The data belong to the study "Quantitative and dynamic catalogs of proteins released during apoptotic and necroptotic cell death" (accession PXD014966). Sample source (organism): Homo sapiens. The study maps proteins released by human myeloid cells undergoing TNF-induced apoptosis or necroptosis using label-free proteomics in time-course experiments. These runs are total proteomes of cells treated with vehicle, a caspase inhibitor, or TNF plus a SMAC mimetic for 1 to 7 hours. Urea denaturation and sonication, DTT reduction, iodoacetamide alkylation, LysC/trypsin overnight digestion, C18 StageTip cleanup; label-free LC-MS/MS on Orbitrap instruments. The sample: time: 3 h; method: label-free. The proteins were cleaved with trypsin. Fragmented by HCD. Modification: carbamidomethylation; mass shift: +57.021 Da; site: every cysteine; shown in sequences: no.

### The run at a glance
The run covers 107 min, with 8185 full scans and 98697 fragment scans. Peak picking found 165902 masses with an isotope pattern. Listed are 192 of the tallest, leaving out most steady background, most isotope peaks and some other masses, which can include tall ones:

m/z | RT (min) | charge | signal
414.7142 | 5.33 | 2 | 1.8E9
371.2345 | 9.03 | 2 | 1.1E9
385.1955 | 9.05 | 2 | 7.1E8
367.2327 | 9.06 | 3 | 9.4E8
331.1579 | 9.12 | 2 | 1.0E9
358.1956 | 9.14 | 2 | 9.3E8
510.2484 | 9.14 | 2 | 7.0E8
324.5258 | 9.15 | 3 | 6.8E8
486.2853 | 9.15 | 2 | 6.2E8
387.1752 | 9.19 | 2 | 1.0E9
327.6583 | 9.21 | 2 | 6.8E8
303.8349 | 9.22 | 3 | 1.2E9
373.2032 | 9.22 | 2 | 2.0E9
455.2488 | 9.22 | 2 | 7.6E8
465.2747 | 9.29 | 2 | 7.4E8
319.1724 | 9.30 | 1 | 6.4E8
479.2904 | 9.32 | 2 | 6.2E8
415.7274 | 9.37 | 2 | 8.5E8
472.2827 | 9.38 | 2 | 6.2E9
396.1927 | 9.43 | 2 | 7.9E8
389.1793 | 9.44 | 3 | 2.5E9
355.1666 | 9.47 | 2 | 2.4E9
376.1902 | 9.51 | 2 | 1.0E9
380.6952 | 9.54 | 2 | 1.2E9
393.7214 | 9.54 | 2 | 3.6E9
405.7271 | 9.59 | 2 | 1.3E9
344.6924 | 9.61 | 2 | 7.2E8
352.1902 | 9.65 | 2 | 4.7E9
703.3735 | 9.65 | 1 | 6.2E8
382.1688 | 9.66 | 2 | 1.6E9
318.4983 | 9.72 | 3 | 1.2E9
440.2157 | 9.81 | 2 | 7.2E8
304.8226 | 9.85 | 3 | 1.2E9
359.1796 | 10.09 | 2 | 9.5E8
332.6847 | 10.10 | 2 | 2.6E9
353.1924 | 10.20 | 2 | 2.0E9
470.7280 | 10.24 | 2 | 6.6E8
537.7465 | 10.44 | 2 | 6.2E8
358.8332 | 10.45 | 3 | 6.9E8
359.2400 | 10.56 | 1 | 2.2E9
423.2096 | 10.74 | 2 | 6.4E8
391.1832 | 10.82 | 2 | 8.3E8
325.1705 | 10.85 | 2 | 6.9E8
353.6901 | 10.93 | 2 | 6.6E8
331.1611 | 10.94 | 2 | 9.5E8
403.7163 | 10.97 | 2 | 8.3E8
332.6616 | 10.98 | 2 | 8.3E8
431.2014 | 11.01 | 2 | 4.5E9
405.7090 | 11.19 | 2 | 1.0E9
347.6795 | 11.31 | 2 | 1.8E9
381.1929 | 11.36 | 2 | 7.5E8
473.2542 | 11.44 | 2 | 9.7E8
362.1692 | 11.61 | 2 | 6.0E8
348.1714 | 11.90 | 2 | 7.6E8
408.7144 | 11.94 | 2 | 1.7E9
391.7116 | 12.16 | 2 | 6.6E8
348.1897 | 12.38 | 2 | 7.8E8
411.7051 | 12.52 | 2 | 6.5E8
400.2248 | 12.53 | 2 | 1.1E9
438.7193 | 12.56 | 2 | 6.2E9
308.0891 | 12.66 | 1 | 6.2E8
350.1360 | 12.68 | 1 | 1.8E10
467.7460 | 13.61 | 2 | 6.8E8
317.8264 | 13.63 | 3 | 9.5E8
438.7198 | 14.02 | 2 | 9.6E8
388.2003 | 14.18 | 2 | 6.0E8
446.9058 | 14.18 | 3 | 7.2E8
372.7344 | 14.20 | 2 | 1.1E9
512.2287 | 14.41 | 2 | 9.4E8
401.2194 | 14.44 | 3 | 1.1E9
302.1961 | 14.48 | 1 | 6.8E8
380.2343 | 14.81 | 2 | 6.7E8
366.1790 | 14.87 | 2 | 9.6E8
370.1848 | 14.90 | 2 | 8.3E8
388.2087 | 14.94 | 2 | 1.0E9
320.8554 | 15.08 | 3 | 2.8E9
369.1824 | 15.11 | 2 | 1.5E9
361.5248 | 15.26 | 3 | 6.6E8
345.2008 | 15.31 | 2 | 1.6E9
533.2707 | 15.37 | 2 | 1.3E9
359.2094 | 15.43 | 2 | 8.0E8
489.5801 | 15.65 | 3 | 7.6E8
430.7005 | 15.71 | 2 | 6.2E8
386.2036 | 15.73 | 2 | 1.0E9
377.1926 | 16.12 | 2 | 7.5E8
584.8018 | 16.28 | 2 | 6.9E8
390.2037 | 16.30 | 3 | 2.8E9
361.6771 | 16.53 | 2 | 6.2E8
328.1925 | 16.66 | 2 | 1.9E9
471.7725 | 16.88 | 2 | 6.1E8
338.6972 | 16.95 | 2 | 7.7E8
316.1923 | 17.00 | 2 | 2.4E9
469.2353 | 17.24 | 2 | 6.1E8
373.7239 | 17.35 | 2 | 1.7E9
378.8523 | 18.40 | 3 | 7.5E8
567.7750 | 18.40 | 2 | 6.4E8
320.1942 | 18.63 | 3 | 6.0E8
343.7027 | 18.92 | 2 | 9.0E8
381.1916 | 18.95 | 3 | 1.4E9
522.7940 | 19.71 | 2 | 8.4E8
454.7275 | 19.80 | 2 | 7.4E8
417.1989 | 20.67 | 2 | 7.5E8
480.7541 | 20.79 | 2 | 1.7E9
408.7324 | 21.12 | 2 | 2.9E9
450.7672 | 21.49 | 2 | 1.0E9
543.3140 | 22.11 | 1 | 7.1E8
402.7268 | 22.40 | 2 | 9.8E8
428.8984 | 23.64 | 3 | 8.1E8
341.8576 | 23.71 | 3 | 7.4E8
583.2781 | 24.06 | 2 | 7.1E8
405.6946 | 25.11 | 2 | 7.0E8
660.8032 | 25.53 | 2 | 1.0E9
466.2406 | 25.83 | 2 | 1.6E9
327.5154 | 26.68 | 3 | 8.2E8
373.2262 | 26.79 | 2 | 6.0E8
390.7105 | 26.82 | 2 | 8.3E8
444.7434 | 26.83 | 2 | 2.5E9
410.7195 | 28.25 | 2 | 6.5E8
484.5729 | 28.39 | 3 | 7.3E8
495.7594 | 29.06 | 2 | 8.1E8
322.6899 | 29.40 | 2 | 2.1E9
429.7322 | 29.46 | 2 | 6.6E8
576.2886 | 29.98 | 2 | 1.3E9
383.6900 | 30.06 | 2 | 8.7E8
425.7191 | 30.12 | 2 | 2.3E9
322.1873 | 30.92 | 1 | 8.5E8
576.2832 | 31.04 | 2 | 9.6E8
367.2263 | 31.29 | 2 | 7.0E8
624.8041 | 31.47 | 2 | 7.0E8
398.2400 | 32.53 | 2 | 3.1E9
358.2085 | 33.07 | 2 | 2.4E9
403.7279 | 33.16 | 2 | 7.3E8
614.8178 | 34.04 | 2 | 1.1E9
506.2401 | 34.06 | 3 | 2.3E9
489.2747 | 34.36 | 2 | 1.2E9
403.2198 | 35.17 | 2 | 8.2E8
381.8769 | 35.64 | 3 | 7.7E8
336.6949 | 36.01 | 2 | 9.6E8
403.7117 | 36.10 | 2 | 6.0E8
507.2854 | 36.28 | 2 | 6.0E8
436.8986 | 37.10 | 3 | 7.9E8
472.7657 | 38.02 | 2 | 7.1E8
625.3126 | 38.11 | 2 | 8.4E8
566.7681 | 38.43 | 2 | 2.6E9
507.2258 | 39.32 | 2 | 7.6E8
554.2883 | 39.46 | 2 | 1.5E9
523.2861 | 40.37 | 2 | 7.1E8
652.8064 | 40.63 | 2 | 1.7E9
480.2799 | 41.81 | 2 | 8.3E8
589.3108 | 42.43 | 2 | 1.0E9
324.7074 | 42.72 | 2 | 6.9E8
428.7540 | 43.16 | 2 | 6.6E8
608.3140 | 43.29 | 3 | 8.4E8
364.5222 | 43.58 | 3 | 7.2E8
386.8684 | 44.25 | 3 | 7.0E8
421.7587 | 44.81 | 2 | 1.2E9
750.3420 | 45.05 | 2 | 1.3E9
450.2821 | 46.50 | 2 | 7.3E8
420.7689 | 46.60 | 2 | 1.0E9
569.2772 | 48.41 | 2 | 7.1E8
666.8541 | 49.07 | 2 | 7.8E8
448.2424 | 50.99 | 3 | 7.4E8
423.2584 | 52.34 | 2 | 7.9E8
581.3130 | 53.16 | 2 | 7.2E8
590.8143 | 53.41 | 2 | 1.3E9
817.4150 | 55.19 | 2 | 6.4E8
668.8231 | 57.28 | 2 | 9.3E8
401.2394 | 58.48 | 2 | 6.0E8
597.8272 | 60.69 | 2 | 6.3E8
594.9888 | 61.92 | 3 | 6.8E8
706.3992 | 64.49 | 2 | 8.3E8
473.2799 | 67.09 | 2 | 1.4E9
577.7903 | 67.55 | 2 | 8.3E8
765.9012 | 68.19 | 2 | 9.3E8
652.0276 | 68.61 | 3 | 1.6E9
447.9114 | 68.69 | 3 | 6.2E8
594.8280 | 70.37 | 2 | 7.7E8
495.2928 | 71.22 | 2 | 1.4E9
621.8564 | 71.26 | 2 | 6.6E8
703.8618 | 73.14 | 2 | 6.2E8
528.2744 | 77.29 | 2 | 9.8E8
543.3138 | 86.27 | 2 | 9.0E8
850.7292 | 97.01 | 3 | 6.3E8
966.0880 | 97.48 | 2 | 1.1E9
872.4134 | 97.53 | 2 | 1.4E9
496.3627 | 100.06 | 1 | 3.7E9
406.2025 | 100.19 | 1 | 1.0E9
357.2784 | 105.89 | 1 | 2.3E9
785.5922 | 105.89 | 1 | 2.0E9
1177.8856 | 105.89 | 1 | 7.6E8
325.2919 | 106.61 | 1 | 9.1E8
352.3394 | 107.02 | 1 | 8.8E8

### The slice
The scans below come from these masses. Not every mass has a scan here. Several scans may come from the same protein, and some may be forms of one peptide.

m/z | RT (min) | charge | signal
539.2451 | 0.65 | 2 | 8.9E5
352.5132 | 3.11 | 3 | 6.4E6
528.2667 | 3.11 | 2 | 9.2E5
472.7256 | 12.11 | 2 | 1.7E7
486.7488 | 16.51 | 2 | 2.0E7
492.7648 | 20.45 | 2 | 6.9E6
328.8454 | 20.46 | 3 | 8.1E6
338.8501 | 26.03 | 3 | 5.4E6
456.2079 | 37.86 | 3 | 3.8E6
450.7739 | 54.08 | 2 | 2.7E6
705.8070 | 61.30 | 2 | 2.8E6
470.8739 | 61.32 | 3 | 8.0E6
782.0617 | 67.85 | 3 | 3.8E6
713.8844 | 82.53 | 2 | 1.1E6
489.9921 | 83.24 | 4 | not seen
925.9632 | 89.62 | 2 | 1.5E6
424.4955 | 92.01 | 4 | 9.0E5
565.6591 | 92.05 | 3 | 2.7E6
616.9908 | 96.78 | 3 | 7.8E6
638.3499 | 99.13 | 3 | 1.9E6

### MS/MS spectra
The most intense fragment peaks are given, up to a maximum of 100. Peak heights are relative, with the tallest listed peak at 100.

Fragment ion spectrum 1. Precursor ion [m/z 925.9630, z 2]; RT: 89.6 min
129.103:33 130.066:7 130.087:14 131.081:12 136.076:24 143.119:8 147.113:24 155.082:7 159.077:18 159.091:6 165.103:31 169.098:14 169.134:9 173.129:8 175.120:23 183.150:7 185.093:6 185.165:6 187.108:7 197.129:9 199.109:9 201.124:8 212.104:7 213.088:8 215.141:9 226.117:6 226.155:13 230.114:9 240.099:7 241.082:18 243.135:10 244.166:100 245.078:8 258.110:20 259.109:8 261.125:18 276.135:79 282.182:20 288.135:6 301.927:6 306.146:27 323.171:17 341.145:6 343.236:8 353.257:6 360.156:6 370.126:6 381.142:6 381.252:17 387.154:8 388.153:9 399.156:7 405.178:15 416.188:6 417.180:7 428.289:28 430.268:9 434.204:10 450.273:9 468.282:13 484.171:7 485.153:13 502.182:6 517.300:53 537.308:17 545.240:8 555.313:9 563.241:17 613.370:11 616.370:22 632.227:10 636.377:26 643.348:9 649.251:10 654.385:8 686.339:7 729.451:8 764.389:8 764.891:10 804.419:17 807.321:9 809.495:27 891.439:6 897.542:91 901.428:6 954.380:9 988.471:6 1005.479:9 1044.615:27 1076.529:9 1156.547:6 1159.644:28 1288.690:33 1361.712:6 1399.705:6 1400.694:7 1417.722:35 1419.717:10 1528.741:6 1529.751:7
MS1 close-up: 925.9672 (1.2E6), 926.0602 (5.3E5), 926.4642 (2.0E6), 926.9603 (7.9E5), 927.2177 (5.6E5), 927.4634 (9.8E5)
Candidate sequences:
1. SAFQEEDFPALVSSVPK 99%
Interpreted peaks:
147.113	y1 +K
244.166	y2 +P
343.236	y3 +V
430.268	y4 +S
517.300	y5 +S
616.370	y6 +V
729.451	y7 +L
897.542	y9 +PA
1044.615	y10 +F
1159.644	y11 +D
1288.690	y12 +E
1417.722	y13 +E
159.077	b2 +SA
306.146	b3 +F
434.204	b4 +Q
563.241	b5 +E
807.321	b7 +ED
954.380	b8 +F
129.103	y1-18
130.087	y1-17
226.155	y2-18
1399.705	y13-18
1400.694	y13-17
1528.741	y14-17
764.389	y14-18^2+
764.891	y14-17^2+
288.135	b3-18
416.188	b4-18
417.180	b4-17
545.240	b5-18
131.081	a2
169.098	internal PA
169.134	internal VP-28
187.108	internal VS
197.129	internal VP
230.114	internal QE-28
240.099	internal QE-18
245.078	internal ED
258.110	internal QE
276.135	internal FQ
282.182	internal PAL
360.156	internal DFP
381.252	internal PALV
387.154	internal QEE
405.178	internal FQE
468.282	internal PALVS
502.182	internal QEED
555.313	internal PALVSS
1529.751	y14-17 isotope

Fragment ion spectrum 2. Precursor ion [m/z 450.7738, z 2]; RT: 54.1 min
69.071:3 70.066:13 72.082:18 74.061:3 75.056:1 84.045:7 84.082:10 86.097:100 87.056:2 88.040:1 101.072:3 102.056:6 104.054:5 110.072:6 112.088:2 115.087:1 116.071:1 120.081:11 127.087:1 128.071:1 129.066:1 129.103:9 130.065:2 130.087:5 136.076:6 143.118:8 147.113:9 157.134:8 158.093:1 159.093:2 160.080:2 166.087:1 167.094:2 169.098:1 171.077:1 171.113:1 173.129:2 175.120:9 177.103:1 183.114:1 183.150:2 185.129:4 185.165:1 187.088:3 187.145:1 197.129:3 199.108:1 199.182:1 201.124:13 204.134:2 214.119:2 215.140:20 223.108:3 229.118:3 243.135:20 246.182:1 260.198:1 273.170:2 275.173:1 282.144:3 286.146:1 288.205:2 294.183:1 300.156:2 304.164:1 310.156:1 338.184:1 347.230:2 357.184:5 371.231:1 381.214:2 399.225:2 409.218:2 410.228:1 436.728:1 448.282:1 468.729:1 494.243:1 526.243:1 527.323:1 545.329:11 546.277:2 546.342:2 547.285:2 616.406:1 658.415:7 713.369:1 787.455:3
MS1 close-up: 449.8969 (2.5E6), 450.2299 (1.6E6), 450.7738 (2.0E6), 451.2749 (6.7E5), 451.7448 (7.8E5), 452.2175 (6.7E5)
Candidate sequences:
1. IELPTTVK 99%
Interpreted peaks:
147.113	y1 +K
246.182	y2 +V
347.230	y3 +T
448.282	y4 +T
545.329	y5 +P
273.170	y5^2+
658.415	y6 +L
787.455	y7 +E
243.135	b2 +IE
129.103	y1-18
130.087	y1-17
527.323	y5-18
215.140	a2
171.113	internal PT-28
173.129	internal TV-28
183.114	internal TV-18
199.108	internal PT
201.124	internal TV
282.144	internal PTT-18
300.156	internal PTT
399.225	internal PTTV
70.066	Imm-P
72.082	Imm-V
74.061	Imm-T
84.045	Imm-E-18
84.082	Imm-K-17
86.097	Imm-L/I
102.056	Imm-E

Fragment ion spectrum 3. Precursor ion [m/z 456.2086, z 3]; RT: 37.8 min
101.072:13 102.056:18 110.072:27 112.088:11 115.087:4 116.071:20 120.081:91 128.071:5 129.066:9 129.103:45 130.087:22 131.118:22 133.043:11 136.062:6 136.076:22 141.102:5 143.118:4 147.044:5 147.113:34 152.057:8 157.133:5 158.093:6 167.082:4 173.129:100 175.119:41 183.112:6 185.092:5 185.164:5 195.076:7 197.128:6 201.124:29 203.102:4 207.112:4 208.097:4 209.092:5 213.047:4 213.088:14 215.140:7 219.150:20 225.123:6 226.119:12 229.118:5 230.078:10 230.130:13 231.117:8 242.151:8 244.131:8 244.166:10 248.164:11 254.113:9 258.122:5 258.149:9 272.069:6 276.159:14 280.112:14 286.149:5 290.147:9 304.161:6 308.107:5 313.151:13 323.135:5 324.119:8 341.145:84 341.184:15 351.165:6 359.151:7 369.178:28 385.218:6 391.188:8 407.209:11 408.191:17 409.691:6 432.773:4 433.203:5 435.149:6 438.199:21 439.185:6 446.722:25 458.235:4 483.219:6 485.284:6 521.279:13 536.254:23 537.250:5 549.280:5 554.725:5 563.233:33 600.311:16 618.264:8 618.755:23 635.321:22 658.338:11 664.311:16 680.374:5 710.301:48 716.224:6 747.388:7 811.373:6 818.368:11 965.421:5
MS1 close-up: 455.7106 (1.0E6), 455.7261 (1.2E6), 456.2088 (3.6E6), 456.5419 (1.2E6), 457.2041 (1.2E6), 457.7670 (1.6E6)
Candidate sequences:
1. LQCFCHLCTK 99%
Interpreted peaks:
147.113	y1 +K
248.164	y2 +T
408.191	y3 +C
521.279	y4 +L
658.338	y5 +H
818.368	y6 +C
409.691	y6^2+
965.421	y7 +F
483.219	y7^2+
563.233	y8^2+ +C
242.151	b2 +LQ
129.103	y1-18
130.087	y1-17
116.071	y2-17^2+
554.725	y8-17^2+
618.264	y9-18^2+
618.755	y9-17^2+
225.123	b2-17
101.072	Imm-Q
110.072	Imm-H
120.081	Imm-F
133.043	Imm-C(cam)

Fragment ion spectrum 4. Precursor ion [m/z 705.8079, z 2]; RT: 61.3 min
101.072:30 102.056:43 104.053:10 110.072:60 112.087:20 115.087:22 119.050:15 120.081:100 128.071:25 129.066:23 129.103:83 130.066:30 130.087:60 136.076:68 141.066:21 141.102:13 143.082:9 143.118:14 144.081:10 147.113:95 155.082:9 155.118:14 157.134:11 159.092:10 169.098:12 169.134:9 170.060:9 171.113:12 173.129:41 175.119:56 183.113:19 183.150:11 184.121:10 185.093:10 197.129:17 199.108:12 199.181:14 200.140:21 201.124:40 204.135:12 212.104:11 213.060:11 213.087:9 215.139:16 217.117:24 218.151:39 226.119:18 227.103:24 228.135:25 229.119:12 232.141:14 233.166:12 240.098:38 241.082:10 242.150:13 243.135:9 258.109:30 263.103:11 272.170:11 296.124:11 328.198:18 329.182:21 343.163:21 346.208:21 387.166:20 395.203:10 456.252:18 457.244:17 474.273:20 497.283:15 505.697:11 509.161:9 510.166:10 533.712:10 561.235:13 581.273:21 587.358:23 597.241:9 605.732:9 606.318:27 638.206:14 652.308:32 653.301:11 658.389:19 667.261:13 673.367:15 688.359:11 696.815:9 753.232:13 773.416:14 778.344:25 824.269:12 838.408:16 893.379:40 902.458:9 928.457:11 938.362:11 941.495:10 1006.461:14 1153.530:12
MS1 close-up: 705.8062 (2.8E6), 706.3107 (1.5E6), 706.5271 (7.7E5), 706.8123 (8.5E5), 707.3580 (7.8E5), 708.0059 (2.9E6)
Candidate sequences:
1. LNDLEDALQQAK and an iron(III) ion in place of three protons (+52.911 Da), position not fixed by the fragments 90%
Interpreted peaks:
147.113	y1 +K
218.151	y2 +A
346.208	y3 +Q
474.273	y4 +Q
587.358	y5 +L
658.389	y6 +A
773.416	y7 +D
228.135	b2 +LN
343.163	b3 +D
456.252	b4 +L
638.206	b5 +E[Cation:Fe]
753.232	b6 +D
824.269	b7 +A
129.103	y1-18
130.087	y1-17
201.124	y2-17
328.198	y3-18
329.182	y3-17
457.244	y4-17
200.140	a2
696.815	precursor-18^2+
101.072	Imm-Q

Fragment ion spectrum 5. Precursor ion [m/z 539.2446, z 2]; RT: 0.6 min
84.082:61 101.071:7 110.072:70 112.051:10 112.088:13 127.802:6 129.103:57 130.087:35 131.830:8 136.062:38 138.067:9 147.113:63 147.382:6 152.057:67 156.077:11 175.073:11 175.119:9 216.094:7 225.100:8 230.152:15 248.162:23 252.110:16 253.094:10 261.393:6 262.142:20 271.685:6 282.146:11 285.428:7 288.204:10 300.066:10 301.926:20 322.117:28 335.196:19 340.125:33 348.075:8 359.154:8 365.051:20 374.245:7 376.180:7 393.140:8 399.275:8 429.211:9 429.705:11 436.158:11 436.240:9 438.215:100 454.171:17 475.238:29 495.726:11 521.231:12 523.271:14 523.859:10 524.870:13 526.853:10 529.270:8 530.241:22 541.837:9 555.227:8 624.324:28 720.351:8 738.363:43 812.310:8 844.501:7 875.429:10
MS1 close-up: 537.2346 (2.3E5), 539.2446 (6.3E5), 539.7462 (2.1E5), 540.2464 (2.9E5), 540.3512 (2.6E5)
Candidate sequences:
1. SDHNTSTSTK 99%
Interpreted peaks:
147.113	y1 +K
248.162	y2 +T
335.196	y3 +S
436.240	y4 +T
523.271	y5 +S
262.142	y5^2+
624.324	y6 +T
738.363	y7 +N
875.429	y8 +H
438.215	y8^2+
495.726	y9^2+ +D
340.125	b3 +SDH
454.171	b4 +N
555.227	b5 +T
129.103	y1-18
130.087	y1-17
230.152	y2-18
720.351	y7-18
429.211	y8-18^2+
429.705	y8-17^2+
322.117	b3-18
436.158	b4-18
812.310	b8-18
175.073	a2
530.241	precursor-18^2+
225.100	internal DH-28
252.110	internal HN
253.094	internal DH
84.082	Imm-K-17
110.072	Imm-H

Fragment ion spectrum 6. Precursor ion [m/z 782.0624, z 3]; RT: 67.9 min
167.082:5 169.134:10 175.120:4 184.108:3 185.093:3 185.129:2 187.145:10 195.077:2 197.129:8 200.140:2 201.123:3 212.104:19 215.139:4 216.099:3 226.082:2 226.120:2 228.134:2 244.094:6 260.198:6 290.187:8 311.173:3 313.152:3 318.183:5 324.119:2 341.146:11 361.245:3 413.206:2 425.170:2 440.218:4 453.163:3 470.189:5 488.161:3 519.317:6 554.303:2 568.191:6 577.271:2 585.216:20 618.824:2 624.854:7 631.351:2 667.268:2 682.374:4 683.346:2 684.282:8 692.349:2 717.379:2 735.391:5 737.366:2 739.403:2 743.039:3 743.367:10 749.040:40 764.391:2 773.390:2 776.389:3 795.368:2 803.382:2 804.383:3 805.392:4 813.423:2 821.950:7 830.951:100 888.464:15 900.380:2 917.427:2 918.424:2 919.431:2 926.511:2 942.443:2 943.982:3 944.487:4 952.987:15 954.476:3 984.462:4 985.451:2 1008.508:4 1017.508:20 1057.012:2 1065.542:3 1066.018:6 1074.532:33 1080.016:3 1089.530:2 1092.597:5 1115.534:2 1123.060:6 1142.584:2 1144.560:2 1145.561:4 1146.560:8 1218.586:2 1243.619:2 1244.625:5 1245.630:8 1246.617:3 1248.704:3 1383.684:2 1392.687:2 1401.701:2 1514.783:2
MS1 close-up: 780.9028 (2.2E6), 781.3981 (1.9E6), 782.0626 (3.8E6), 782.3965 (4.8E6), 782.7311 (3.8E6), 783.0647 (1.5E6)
Candidate sequences:
1. VPNEEDPSLDRPFISEGTTLK 99%
Interpreted peaks:
260.198	y2 +LK
361.245	y3 +T
519.317	y5 +GT
735.391	y7 +SE
1092.597	y10 +PFI
1248.704	y11 +R
624.854	y11^2+
682.374	y12^2+ +D
830.951	y15^2+ +PSL
888.464	y16^2+ +D
952.987	y17^2+ +E
1017.508	y18^2+ +E
1074.532	y19^2+ +N
1123.060	y20^2+ +P
749.040	y20^3+
197.129	b2 +VP
311.173	b3 +N
440.218	b4 +E
684.282	b6 +ED
805.392	b14^2+
717.379	y7-18
821.950	y15-18^2+
943.982	y17-18^2+
1008.508	y18-18^2+
1066.018	y19-17^2+
169.134	a2
776.389	precursor-17^3+
167.082	internal PS-18
184.108	internal PN-28
185.093	internal PS
187.145	internal TL-28
201.123	internal SL
212.104	internal PN
215.139	internal TL
216.099	internal NE-28
226.082	internal NE-18
244.094	internal NE
341.146	internal PNE
413.206	internal DPSL
470.189	internal PNEE
488.161	internal NEED
585.216	internal PNEED
944.487	y17-18^2+ isotope

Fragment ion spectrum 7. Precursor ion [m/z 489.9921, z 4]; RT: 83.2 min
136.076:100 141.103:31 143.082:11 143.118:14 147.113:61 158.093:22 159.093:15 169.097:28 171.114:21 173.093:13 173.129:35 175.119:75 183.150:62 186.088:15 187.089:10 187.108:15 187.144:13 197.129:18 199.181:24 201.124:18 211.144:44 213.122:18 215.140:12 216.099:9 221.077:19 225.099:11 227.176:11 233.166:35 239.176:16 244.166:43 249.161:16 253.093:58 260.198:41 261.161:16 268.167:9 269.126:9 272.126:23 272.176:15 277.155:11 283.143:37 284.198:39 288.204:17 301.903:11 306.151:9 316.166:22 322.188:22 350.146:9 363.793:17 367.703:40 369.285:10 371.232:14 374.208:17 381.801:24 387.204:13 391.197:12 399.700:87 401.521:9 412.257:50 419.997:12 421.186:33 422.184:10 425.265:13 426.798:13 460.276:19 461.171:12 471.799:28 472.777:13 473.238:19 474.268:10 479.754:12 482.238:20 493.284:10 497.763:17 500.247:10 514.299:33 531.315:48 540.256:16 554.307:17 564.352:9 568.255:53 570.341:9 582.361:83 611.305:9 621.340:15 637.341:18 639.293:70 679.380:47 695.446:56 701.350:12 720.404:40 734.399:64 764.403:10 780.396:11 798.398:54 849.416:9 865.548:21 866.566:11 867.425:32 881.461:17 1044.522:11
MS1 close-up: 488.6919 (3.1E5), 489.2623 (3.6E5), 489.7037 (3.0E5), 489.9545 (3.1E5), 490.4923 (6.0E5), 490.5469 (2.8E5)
Candidate sequences:
1. DHPAFAPLYFPM[Oxidation]ELHR 98%
Interpreted peaks:
175.119	y1 +R
425.265	y3 +LH
554.307	y4 +E
701.350	y5 +M[Oxidation]
798.398	y6 +P
399.700	y6^2+
473.238	y7^2+ +F
611.305	y9^2+ +LY
253.093	b2 +DH
350.146	b3 +P
421.186	b4 +A
568.255	b5 +F
639.293	b6 +A
849.416	b8 +PL
158.093	y1-17
637.341	y5-64
734.399	y6-64
780.396	y6-18
367.703	y6-64^2+
225.099	a2
540.256	a5
316.166	internal PAF
374.208	internal PLY
387.204	internal PAFA
136.076	Imm-Y
Looks chimeric with: LGLLGLPAPK, charge 2, m/z 489.82; its peaks: y1 147.113, b2 171.114, y2 244.166, b3 284.198, y4 412.257, y6 582.361, y7 695.446

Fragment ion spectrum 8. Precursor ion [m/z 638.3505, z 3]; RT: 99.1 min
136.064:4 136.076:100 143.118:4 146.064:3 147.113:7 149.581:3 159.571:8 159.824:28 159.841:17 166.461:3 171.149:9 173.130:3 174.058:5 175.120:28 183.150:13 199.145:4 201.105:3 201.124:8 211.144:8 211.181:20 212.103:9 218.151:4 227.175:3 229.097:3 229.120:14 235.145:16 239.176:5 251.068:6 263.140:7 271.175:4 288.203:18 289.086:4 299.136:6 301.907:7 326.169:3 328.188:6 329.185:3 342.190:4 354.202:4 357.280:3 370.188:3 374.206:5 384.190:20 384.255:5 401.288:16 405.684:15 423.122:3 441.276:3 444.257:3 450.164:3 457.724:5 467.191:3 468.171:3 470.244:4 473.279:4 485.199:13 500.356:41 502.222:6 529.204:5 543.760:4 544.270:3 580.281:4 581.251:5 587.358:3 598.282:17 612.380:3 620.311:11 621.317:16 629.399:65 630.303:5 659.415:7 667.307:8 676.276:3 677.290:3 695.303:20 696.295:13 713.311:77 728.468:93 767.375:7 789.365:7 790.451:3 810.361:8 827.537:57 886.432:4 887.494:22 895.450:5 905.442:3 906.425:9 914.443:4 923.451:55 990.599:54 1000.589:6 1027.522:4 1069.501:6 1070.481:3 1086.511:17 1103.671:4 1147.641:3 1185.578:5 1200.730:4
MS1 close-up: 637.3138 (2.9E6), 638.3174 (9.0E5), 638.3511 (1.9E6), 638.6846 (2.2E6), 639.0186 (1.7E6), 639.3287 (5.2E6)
Candidate sequences:
1. PNSGELDPLYVVEVLLR 99%
Interpreted peaks:
175.120	y1 +R
288.203	y2 +L
401.288	y3 +L
500.356	y4 +V
629.399	y5 +E
728.468	y6 +V
827.537	y7 +V
990.599	y8 +Y
1103.671	y9 +L
1200.730	y10 +P
212.103	b2 +PN
299.136	b3 +S
485.199	b5 +GE
598.282	b6 +L
713.311	b7 +D
810.361	b8 +P
923.451	b9 +L
1086.511	b10 +Y
1185.578	b11 +V
271.175	y2-17
467.191	b5-18
468.171	b5-17
581.251	b6-17
695.303	b7-18
905.442	b9-18
906.425	b9-17
895.450	a9
171.149	internal VV-28
183.150	internal PL-28
199.145	internal VV
201.124	internal LD-28
211.144	internal PL
227.175	internal LL
229.120	internal LD
235.145	internal YV-28
263.140	internal YV
326.169	internal LDP
328.188	internal VVE
374.206	internal PLY
473.279	internal PLYV
136.076	Imm-Y

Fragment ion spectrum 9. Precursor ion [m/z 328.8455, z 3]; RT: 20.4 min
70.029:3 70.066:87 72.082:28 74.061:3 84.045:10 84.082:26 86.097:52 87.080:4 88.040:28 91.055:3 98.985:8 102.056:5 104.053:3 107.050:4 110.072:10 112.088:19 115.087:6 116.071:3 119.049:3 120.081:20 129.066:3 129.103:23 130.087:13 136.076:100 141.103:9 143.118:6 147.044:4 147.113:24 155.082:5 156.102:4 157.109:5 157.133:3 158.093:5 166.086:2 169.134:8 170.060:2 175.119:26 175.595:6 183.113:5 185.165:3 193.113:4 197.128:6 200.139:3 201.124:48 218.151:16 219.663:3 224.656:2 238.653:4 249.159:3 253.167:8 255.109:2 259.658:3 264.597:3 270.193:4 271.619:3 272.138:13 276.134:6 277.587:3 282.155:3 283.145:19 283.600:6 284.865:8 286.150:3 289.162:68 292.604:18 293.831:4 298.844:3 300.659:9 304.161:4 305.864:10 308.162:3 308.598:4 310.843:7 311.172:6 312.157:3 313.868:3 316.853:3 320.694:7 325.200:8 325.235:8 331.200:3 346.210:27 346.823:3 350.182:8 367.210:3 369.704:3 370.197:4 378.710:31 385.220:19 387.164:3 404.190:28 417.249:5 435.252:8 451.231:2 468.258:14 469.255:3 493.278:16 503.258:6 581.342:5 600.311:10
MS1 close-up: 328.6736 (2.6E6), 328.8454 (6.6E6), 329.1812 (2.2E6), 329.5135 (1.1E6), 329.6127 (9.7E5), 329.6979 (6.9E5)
Candidate sequences:
1. DLRPVDNR 99%
Interpreted peaks:
175.119	y1 +R
289.162	y2 +N
404.190	y3 +D
503.258	y4 +V
600.311	y5 +P
300.659	y5^2+
378.710	y6^2+ +R
435.252	y7^2+ +L
385.220	b3 +DLR
193.113	b3^2+
581.342	b5 +PV
157.109	y1-18
158.093	y1-17
272.138	y2-17
387.164	y3-17
369.704	y6-18^2+
370.197	y6-17^2+
367.210	b3-18
88.040	a1
201.124	a2
169.134	internal PV-28
197.128	internal PV
270.193	internal LR
312.157	internal PVD
468.258	internal RPVD
70.066	Imm-P
72.082	Imm-V
86.097	Imm-L/I
112.088	Imm-R-17

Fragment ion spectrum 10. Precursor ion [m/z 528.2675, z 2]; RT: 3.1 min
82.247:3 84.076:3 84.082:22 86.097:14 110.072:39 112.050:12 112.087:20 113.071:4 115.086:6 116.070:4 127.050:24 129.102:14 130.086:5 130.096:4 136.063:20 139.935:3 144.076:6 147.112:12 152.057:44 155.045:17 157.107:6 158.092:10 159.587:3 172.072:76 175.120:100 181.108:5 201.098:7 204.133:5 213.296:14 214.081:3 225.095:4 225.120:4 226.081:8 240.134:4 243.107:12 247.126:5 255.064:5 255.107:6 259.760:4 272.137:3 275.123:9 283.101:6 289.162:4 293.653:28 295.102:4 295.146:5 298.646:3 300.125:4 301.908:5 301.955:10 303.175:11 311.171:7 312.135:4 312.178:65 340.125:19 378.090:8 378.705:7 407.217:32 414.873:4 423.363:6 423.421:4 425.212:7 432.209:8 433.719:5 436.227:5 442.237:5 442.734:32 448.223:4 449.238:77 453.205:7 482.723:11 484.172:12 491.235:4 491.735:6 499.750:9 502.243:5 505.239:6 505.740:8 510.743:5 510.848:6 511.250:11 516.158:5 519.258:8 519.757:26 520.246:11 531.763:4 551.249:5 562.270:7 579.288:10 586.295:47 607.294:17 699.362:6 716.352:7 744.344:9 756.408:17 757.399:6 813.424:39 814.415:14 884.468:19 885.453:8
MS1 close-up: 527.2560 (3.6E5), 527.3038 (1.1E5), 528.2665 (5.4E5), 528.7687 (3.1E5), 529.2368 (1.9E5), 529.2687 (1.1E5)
Candidate sequences:
1. GNAGGLHHHR 99%
Interpreted peaks:
175.120	y1 +R
312.178	y2 +H
449.238	y3 +H
586.295	y4 +H
756.408	y6 +GL
378.705	y6^2+
813.424	y7 +G
407.217	y7^2+
884.468	y8 +A
442.734	y8^2+
499.750	y9^2+ +N
172.072	b2 +GN
243.107	b3 +A
300.125	b4 +G
607.294	b7 +GLH
744.344	b8 +H
157.107	y1-18
158.092	y1-17
295.146	y2-17
432.209	y3-17
491.235	y9-17^2+
155.045	b2-17
225.095	b3-18
226.081	b3-17
283.101	b4-17
340.125	b5-17
453.205	b6-17
144.076	a2
272.137	a4
519.258	precursor-18^2+
519.757	precursor-17^2+
275.123	internal HH
86.097	Imm-L/I
110.072	Imm-H
112.087	Imm-R-17

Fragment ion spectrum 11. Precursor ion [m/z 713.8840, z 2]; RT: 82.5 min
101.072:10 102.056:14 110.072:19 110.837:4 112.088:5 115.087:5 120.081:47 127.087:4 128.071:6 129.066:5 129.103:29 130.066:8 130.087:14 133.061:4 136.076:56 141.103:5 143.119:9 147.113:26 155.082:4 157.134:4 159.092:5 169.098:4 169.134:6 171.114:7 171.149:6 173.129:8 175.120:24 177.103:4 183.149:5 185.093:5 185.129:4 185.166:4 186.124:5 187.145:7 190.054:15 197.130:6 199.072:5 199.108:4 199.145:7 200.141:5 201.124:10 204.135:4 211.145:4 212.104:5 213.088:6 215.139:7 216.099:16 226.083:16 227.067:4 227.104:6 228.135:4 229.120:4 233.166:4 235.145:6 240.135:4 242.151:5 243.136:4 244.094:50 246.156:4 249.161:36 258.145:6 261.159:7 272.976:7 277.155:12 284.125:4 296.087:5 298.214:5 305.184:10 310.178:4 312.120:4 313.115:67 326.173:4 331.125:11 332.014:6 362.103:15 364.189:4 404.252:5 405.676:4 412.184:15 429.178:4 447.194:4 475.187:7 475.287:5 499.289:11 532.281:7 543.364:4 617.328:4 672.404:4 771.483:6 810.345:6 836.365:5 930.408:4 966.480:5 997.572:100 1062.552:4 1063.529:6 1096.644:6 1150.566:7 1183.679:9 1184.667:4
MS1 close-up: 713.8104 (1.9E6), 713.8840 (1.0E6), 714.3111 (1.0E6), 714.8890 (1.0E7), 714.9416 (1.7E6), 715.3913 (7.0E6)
Candidate sequences:
1. NESVPEVEALLAR 99%
Interpreted peaks:
175.120	y1 +R
246.156	y2 +A
543.364	y5 +ALL
672.404	y6 +E
771.483	y7 +V
997.572	y9 +PE
499.289	y9^2+
1096.644	y10 +V
1183.679	y11 +S
244.094	b2 +NE
331.125	b3 +S
226.083	b2-18
227.067	b2-17
313.115	b3-18
412.184	b4-18
216.099	a2
298.214	internal ALL
326.173	internal VPE
102.056	Imm-E
112.088	Imm-R-17

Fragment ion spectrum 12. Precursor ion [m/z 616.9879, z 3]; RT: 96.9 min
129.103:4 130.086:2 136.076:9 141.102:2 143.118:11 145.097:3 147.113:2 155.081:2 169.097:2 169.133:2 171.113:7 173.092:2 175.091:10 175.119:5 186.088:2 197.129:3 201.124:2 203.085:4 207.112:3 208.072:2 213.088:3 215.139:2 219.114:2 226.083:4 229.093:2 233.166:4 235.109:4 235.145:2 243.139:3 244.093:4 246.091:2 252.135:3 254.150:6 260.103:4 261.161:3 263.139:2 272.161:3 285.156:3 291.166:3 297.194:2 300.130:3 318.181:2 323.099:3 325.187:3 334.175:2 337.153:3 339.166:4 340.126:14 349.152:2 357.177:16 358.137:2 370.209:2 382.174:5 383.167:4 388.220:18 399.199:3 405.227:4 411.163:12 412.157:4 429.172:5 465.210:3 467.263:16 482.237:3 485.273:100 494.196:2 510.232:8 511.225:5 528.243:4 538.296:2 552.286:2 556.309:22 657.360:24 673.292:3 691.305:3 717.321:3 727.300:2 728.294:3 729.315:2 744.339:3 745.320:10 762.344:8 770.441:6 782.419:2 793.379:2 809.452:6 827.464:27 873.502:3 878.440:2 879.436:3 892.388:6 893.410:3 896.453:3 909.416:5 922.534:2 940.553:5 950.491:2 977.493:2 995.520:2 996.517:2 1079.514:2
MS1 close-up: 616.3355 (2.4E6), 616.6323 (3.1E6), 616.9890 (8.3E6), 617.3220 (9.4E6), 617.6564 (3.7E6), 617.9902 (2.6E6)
Candidate sequences:
1. ENNAVYAFLGLTAPPGSK 99%
Interpreted peaks:
147.113	y1 +K
291.166	y3 +GS
388.220	y4 +P
485.273	y5 +P
243.139	y5^2+
556.309	y6 +A
657.360	y7 +T
770.441	y8 +L
827.464	y9 +G
940.553	y10 +L
244.093	b2 +EN
358.137	b3 +N
429.172	b4 +A
528.243	b5 +V
691.305	b6 +Y
762.344	b7 +A
909.416	b8 +F
1079.514	b10 +LG
129.103	y1-18
130.086	y1-17
370.209	y4-18
467.263	y5-18
538.296	y6-18
809.452	y9-18
405.227	y9-18^2+
922.534	y10-18
226.083	b2-18
340.126	b3-18
411.163	b4-18
510.232	b5-18
673.292	b6-18
744.339	b7-18
745.320	b7-17
892.388	b8-17
141.102	internal AP-28
143.118	internal AV-28
145.097	internal TA-28
155.081	internal PG
169.097	internal AP
171.113	internal AV
173.092	internal TA
186.088	internal NA
197.129	internal LT-18
207.112	internal YA-28
215.139	internal LT
219.114	internal AF
229.093	internal NN
233.166	internal FL-28
235.109	internal YA
235.145	internal VY-28
252.135	internal PPG
254.150	internal GLT-18
261.161	internal FL
263.139	internal VY
272.161	internal GLT
285.156	internal NAV
300.130	internal NNA
318.181	internal FLG
334.175	internal AVY
339.166	internal PPGS
382.174	internal YAF
399.199	internal NNAV
136.076	Imm-Y

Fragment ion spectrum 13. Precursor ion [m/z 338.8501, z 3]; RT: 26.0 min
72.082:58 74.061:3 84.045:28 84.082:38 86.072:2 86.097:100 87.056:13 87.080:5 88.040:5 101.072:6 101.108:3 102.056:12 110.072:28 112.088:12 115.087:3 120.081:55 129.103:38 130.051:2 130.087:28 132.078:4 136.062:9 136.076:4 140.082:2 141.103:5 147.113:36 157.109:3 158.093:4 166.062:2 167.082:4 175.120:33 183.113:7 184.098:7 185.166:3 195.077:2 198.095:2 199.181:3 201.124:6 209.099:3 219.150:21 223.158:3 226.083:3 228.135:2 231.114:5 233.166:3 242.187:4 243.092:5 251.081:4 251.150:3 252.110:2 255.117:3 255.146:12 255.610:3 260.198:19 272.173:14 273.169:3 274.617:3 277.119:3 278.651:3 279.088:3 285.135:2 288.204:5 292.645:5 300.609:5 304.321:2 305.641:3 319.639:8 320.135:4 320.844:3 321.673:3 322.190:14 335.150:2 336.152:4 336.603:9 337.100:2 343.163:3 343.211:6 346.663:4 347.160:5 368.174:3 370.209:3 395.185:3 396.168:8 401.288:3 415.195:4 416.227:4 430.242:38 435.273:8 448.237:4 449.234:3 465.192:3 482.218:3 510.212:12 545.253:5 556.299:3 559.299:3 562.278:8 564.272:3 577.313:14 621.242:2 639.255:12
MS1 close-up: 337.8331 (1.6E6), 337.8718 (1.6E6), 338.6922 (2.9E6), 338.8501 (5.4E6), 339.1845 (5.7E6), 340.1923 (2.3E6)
Candidate sequences:
1. QFHNEVLK 80%
Interpreted peaks:
147.113	y1 +K
74.061	y1^2+
260.198	y2 +L
370.209	y6^2+
129.103	y1-18
130.087	y1-17
242.187	y2-18
395.185	b3-18
396.168	b3-17
198.095	b3-18^2+
510.212	b4-17
255.117	b4-18^2+
255.610	b4-17^2+
639.255	b5-17
319.639	b5-18^2+
320.135	b5-17^2+
101.072	a1
252.110	internal HN
285.135	internal FH
343.163	internal NEV
72.082	Imm-V
84.045	Imm-E-18
84.082	Imm-K-17
86.097	Imm-L/I
87.056	Imm-N
101.108	Imm-K
102.056	Imm-E
110.072	Imm-H
120.081	Imm-F

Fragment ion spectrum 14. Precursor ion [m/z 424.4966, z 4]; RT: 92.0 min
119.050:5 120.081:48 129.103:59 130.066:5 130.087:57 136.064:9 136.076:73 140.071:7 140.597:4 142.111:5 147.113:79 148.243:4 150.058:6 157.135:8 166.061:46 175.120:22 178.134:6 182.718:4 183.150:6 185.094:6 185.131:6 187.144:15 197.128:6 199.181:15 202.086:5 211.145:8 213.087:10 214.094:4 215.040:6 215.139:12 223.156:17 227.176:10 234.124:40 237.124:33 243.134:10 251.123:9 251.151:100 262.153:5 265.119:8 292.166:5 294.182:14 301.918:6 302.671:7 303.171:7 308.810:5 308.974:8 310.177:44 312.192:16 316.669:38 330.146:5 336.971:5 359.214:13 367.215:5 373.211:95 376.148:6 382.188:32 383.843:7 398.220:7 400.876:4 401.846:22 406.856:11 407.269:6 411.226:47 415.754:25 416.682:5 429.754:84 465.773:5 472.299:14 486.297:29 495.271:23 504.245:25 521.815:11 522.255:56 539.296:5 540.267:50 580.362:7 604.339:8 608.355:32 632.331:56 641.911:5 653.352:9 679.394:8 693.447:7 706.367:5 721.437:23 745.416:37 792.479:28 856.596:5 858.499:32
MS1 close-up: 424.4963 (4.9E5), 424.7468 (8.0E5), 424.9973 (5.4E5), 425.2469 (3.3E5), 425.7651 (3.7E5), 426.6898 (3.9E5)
Candidate sequences:
1. IHPFHILIALETYK 99%
Interpreted peaks:
147.113	y1 +K
310.177	y2 +Y
411.226	y3 +T
540.267	y4 +E
653.352	y5 +L
251.151	b2 +IH
495.271	b4 +PF
632.331	b5 +H
316.669	b5^2+
745.416	b6 +I
373.211	b6^2+
858.499	b7 +L
429.754	b7^2+
486.297	b8^2+ +I
521.815	b9^2+ +A
129.103	y1-18
130.087	y1-17
292.166	y2-18
522.255	y4-18
223.156	a2
604.339	a5
157.135	internal IA-28
185.131	internal IA
199.181	internal IL-28
215.139	internal LE-28
227.176	internal IL
237.124	internal TY-28
243.134	internal LE
265.119	internal TY
382.188	internal HPF
398.220	internal FHI
608.355	internal PFHIL
721.437	internal PFHILI
120.081	Imm-F
136.076	Imm-Y

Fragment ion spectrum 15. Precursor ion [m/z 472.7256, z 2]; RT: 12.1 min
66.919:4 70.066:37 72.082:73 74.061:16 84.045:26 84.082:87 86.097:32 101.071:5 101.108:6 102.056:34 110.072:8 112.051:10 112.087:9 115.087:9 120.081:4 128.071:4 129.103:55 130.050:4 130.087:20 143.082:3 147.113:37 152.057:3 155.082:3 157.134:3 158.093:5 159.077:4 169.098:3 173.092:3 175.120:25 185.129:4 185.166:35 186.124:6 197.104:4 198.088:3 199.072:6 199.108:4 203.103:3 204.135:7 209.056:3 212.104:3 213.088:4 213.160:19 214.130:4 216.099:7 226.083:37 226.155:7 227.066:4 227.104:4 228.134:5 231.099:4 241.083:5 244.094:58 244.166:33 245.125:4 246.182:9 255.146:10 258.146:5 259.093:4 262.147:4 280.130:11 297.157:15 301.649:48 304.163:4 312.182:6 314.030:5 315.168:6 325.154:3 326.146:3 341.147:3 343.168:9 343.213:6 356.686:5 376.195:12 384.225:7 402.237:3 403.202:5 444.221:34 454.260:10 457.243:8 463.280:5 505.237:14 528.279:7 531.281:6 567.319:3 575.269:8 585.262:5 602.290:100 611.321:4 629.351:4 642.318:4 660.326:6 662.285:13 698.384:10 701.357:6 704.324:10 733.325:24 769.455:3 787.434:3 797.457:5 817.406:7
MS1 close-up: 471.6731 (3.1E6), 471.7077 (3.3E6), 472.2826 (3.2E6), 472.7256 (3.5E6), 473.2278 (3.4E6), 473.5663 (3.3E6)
Candidate sequences:
1. ENVPENSR 99%
Interpreted peaks:
175.120	y1 +R
376.195	y3 +NS
505.237	y4 +E
602.290	y5 +P
301.649	y5^2+
701.357	y6 +V
244.094	b2 +EN
158.093	y1-17
245.125	y2-17
585.262	y5-17
226.083	b2-18
227.066	b2-17
325.154	b3-18
102.056	a1
216.099	a2
315.168	a3
341.147	internal PEN
70.066	Imm-P
72.082	Imm-V
84.045	Imm-E-18
112.087	Imm-R-17

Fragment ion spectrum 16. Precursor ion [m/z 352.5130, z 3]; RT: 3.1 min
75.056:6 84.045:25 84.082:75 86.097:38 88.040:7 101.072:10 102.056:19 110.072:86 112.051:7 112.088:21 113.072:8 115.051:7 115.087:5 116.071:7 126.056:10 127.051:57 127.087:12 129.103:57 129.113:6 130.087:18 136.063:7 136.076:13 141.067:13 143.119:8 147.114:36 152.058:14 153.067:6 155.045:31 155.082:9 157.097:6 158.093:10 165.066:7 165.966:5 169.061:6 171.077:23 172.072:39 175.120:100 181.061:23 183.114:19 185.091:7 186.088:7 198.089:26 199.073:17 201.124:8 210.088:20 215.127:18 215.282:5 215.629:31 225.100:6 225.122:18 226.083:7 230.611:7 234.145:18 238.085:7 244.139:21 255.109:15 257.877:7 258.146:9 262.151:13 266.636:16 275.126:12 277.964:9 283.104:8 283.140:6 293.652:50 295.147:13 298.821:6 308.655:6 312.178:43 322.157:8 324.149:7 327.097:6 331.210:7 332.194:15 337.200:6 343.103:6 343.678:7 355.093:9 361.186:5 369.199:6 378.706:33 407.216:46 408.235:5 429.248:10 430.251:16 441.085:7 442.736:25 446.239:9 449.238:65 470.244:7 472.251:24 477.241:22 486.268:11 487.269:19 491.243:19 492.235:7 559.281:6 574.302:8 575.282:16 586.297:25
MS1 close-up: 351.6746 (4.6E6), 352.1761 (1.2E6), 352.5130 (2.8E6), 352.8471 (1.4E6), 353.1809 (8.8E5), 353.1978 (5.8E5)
Same neutral mass as scan 10, in a different charge state and at about the same time. The peaks in common include scan 10's b2, y1, y2, y3, y4, y6^2+, y7^2+ and y8^2+.
Candidate sequences:
1. GNAGGLHHHR 99%
Interpreted peaks:
175.120	y1 +R
312.178	y2 +H
449.238	y3 +H
225.122	y3^2+
586.297	y4 +H
293.652	y4^2+
378.706	y6^2+ +GL
407.216	y7^2+ +G
442.736	y8^2+ +A
172.072	b2 +GN
158.093	y1-17
491.243	y9-17^2+
155.045	b2-17
225.100	b3-18
226.083	b3-17
283.104	b4-17
186.088	internal AGG
86.097	Imm-L/I
110.072	Imm-H
112.088	Imm-R-17
129.113	Imm-R

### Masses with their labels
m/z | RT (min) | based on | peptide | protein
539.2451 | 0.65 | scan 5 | SDHNTSTSTK | ZMYND8
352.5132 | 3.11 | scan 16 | GNAGGLHHHR | RPL27A
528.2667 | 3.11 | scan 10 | GNAGGLHHHR | RPL27A
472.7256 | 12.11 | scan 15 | ENVPENSR | SH3BGRL
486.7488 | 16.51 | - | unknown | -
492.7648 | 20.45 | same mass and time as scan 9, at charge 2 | DLRPVDNR | MTREX
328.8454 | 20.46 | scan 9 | DLRPVDNR | MTREX
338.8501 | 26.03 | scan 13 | QFHNEVLK (uncertain) | GLIPR2, if the peptide is right
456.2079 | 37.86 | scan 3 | LQCFCHLCTK | TGFBR1
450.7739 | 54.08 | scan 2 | IELPTTVK | TGFBR1
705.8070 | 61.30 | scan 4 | LNDLEDALQQAK and an iron(III) ion in place of three protons (+52.911 Da), position not fixed by the fragments | KRT1 (or a close relative), a contaminant
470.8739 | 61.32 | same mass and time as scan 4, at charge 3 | LNDLEDALQQAK + an iron(III) ion in place of three protons (+52.911 Da) (site open) | KRT1 (or a close relative), a contaminant
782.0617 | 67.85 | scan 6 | VPNEEDPSLDRPFISEGTTLK | TGFBR1
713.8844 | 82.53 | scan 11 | NESVPEVEALLAR | DIAPH3
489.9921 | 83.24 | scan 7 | DHPAFAPLYFPM[Oxidation]ELHR | HMOX2
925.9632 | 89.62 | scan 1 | SAFQEEDFPALVSSVPK | ZNF598
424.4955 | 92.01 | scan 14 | IHPFHILIALETYK | RO60
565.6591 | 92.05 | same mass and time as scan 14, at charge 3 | IHPFHILIALETYK | RO60
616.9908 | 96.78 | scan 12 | ENNAVYAFLGLTAPPGSK | SH3BGRL
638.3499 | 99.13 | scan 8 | PNSGELDPLYVVEVLLR | MTREX

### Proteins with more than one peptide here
- Scans 2, 3 and 6: 3 peptides of TGF-beta receptor type-1 (TGFBR1, P36897). These scans cover residues 34-43, 109-116 and 158-178 of its 503 residues.
- Scans 8 and 9: 2 peptides of Exosome RNA helicase MTR4 (MTREX, P42285). These scans cover residues 685-701 and 749-756 of its 1042 residues.
- Scans 12 and 15: 2 peptides of Adapter SH3BGRL (SH3BGRL, O75368). These scans cover residues 51-58 and 87-104 of its 114 residues.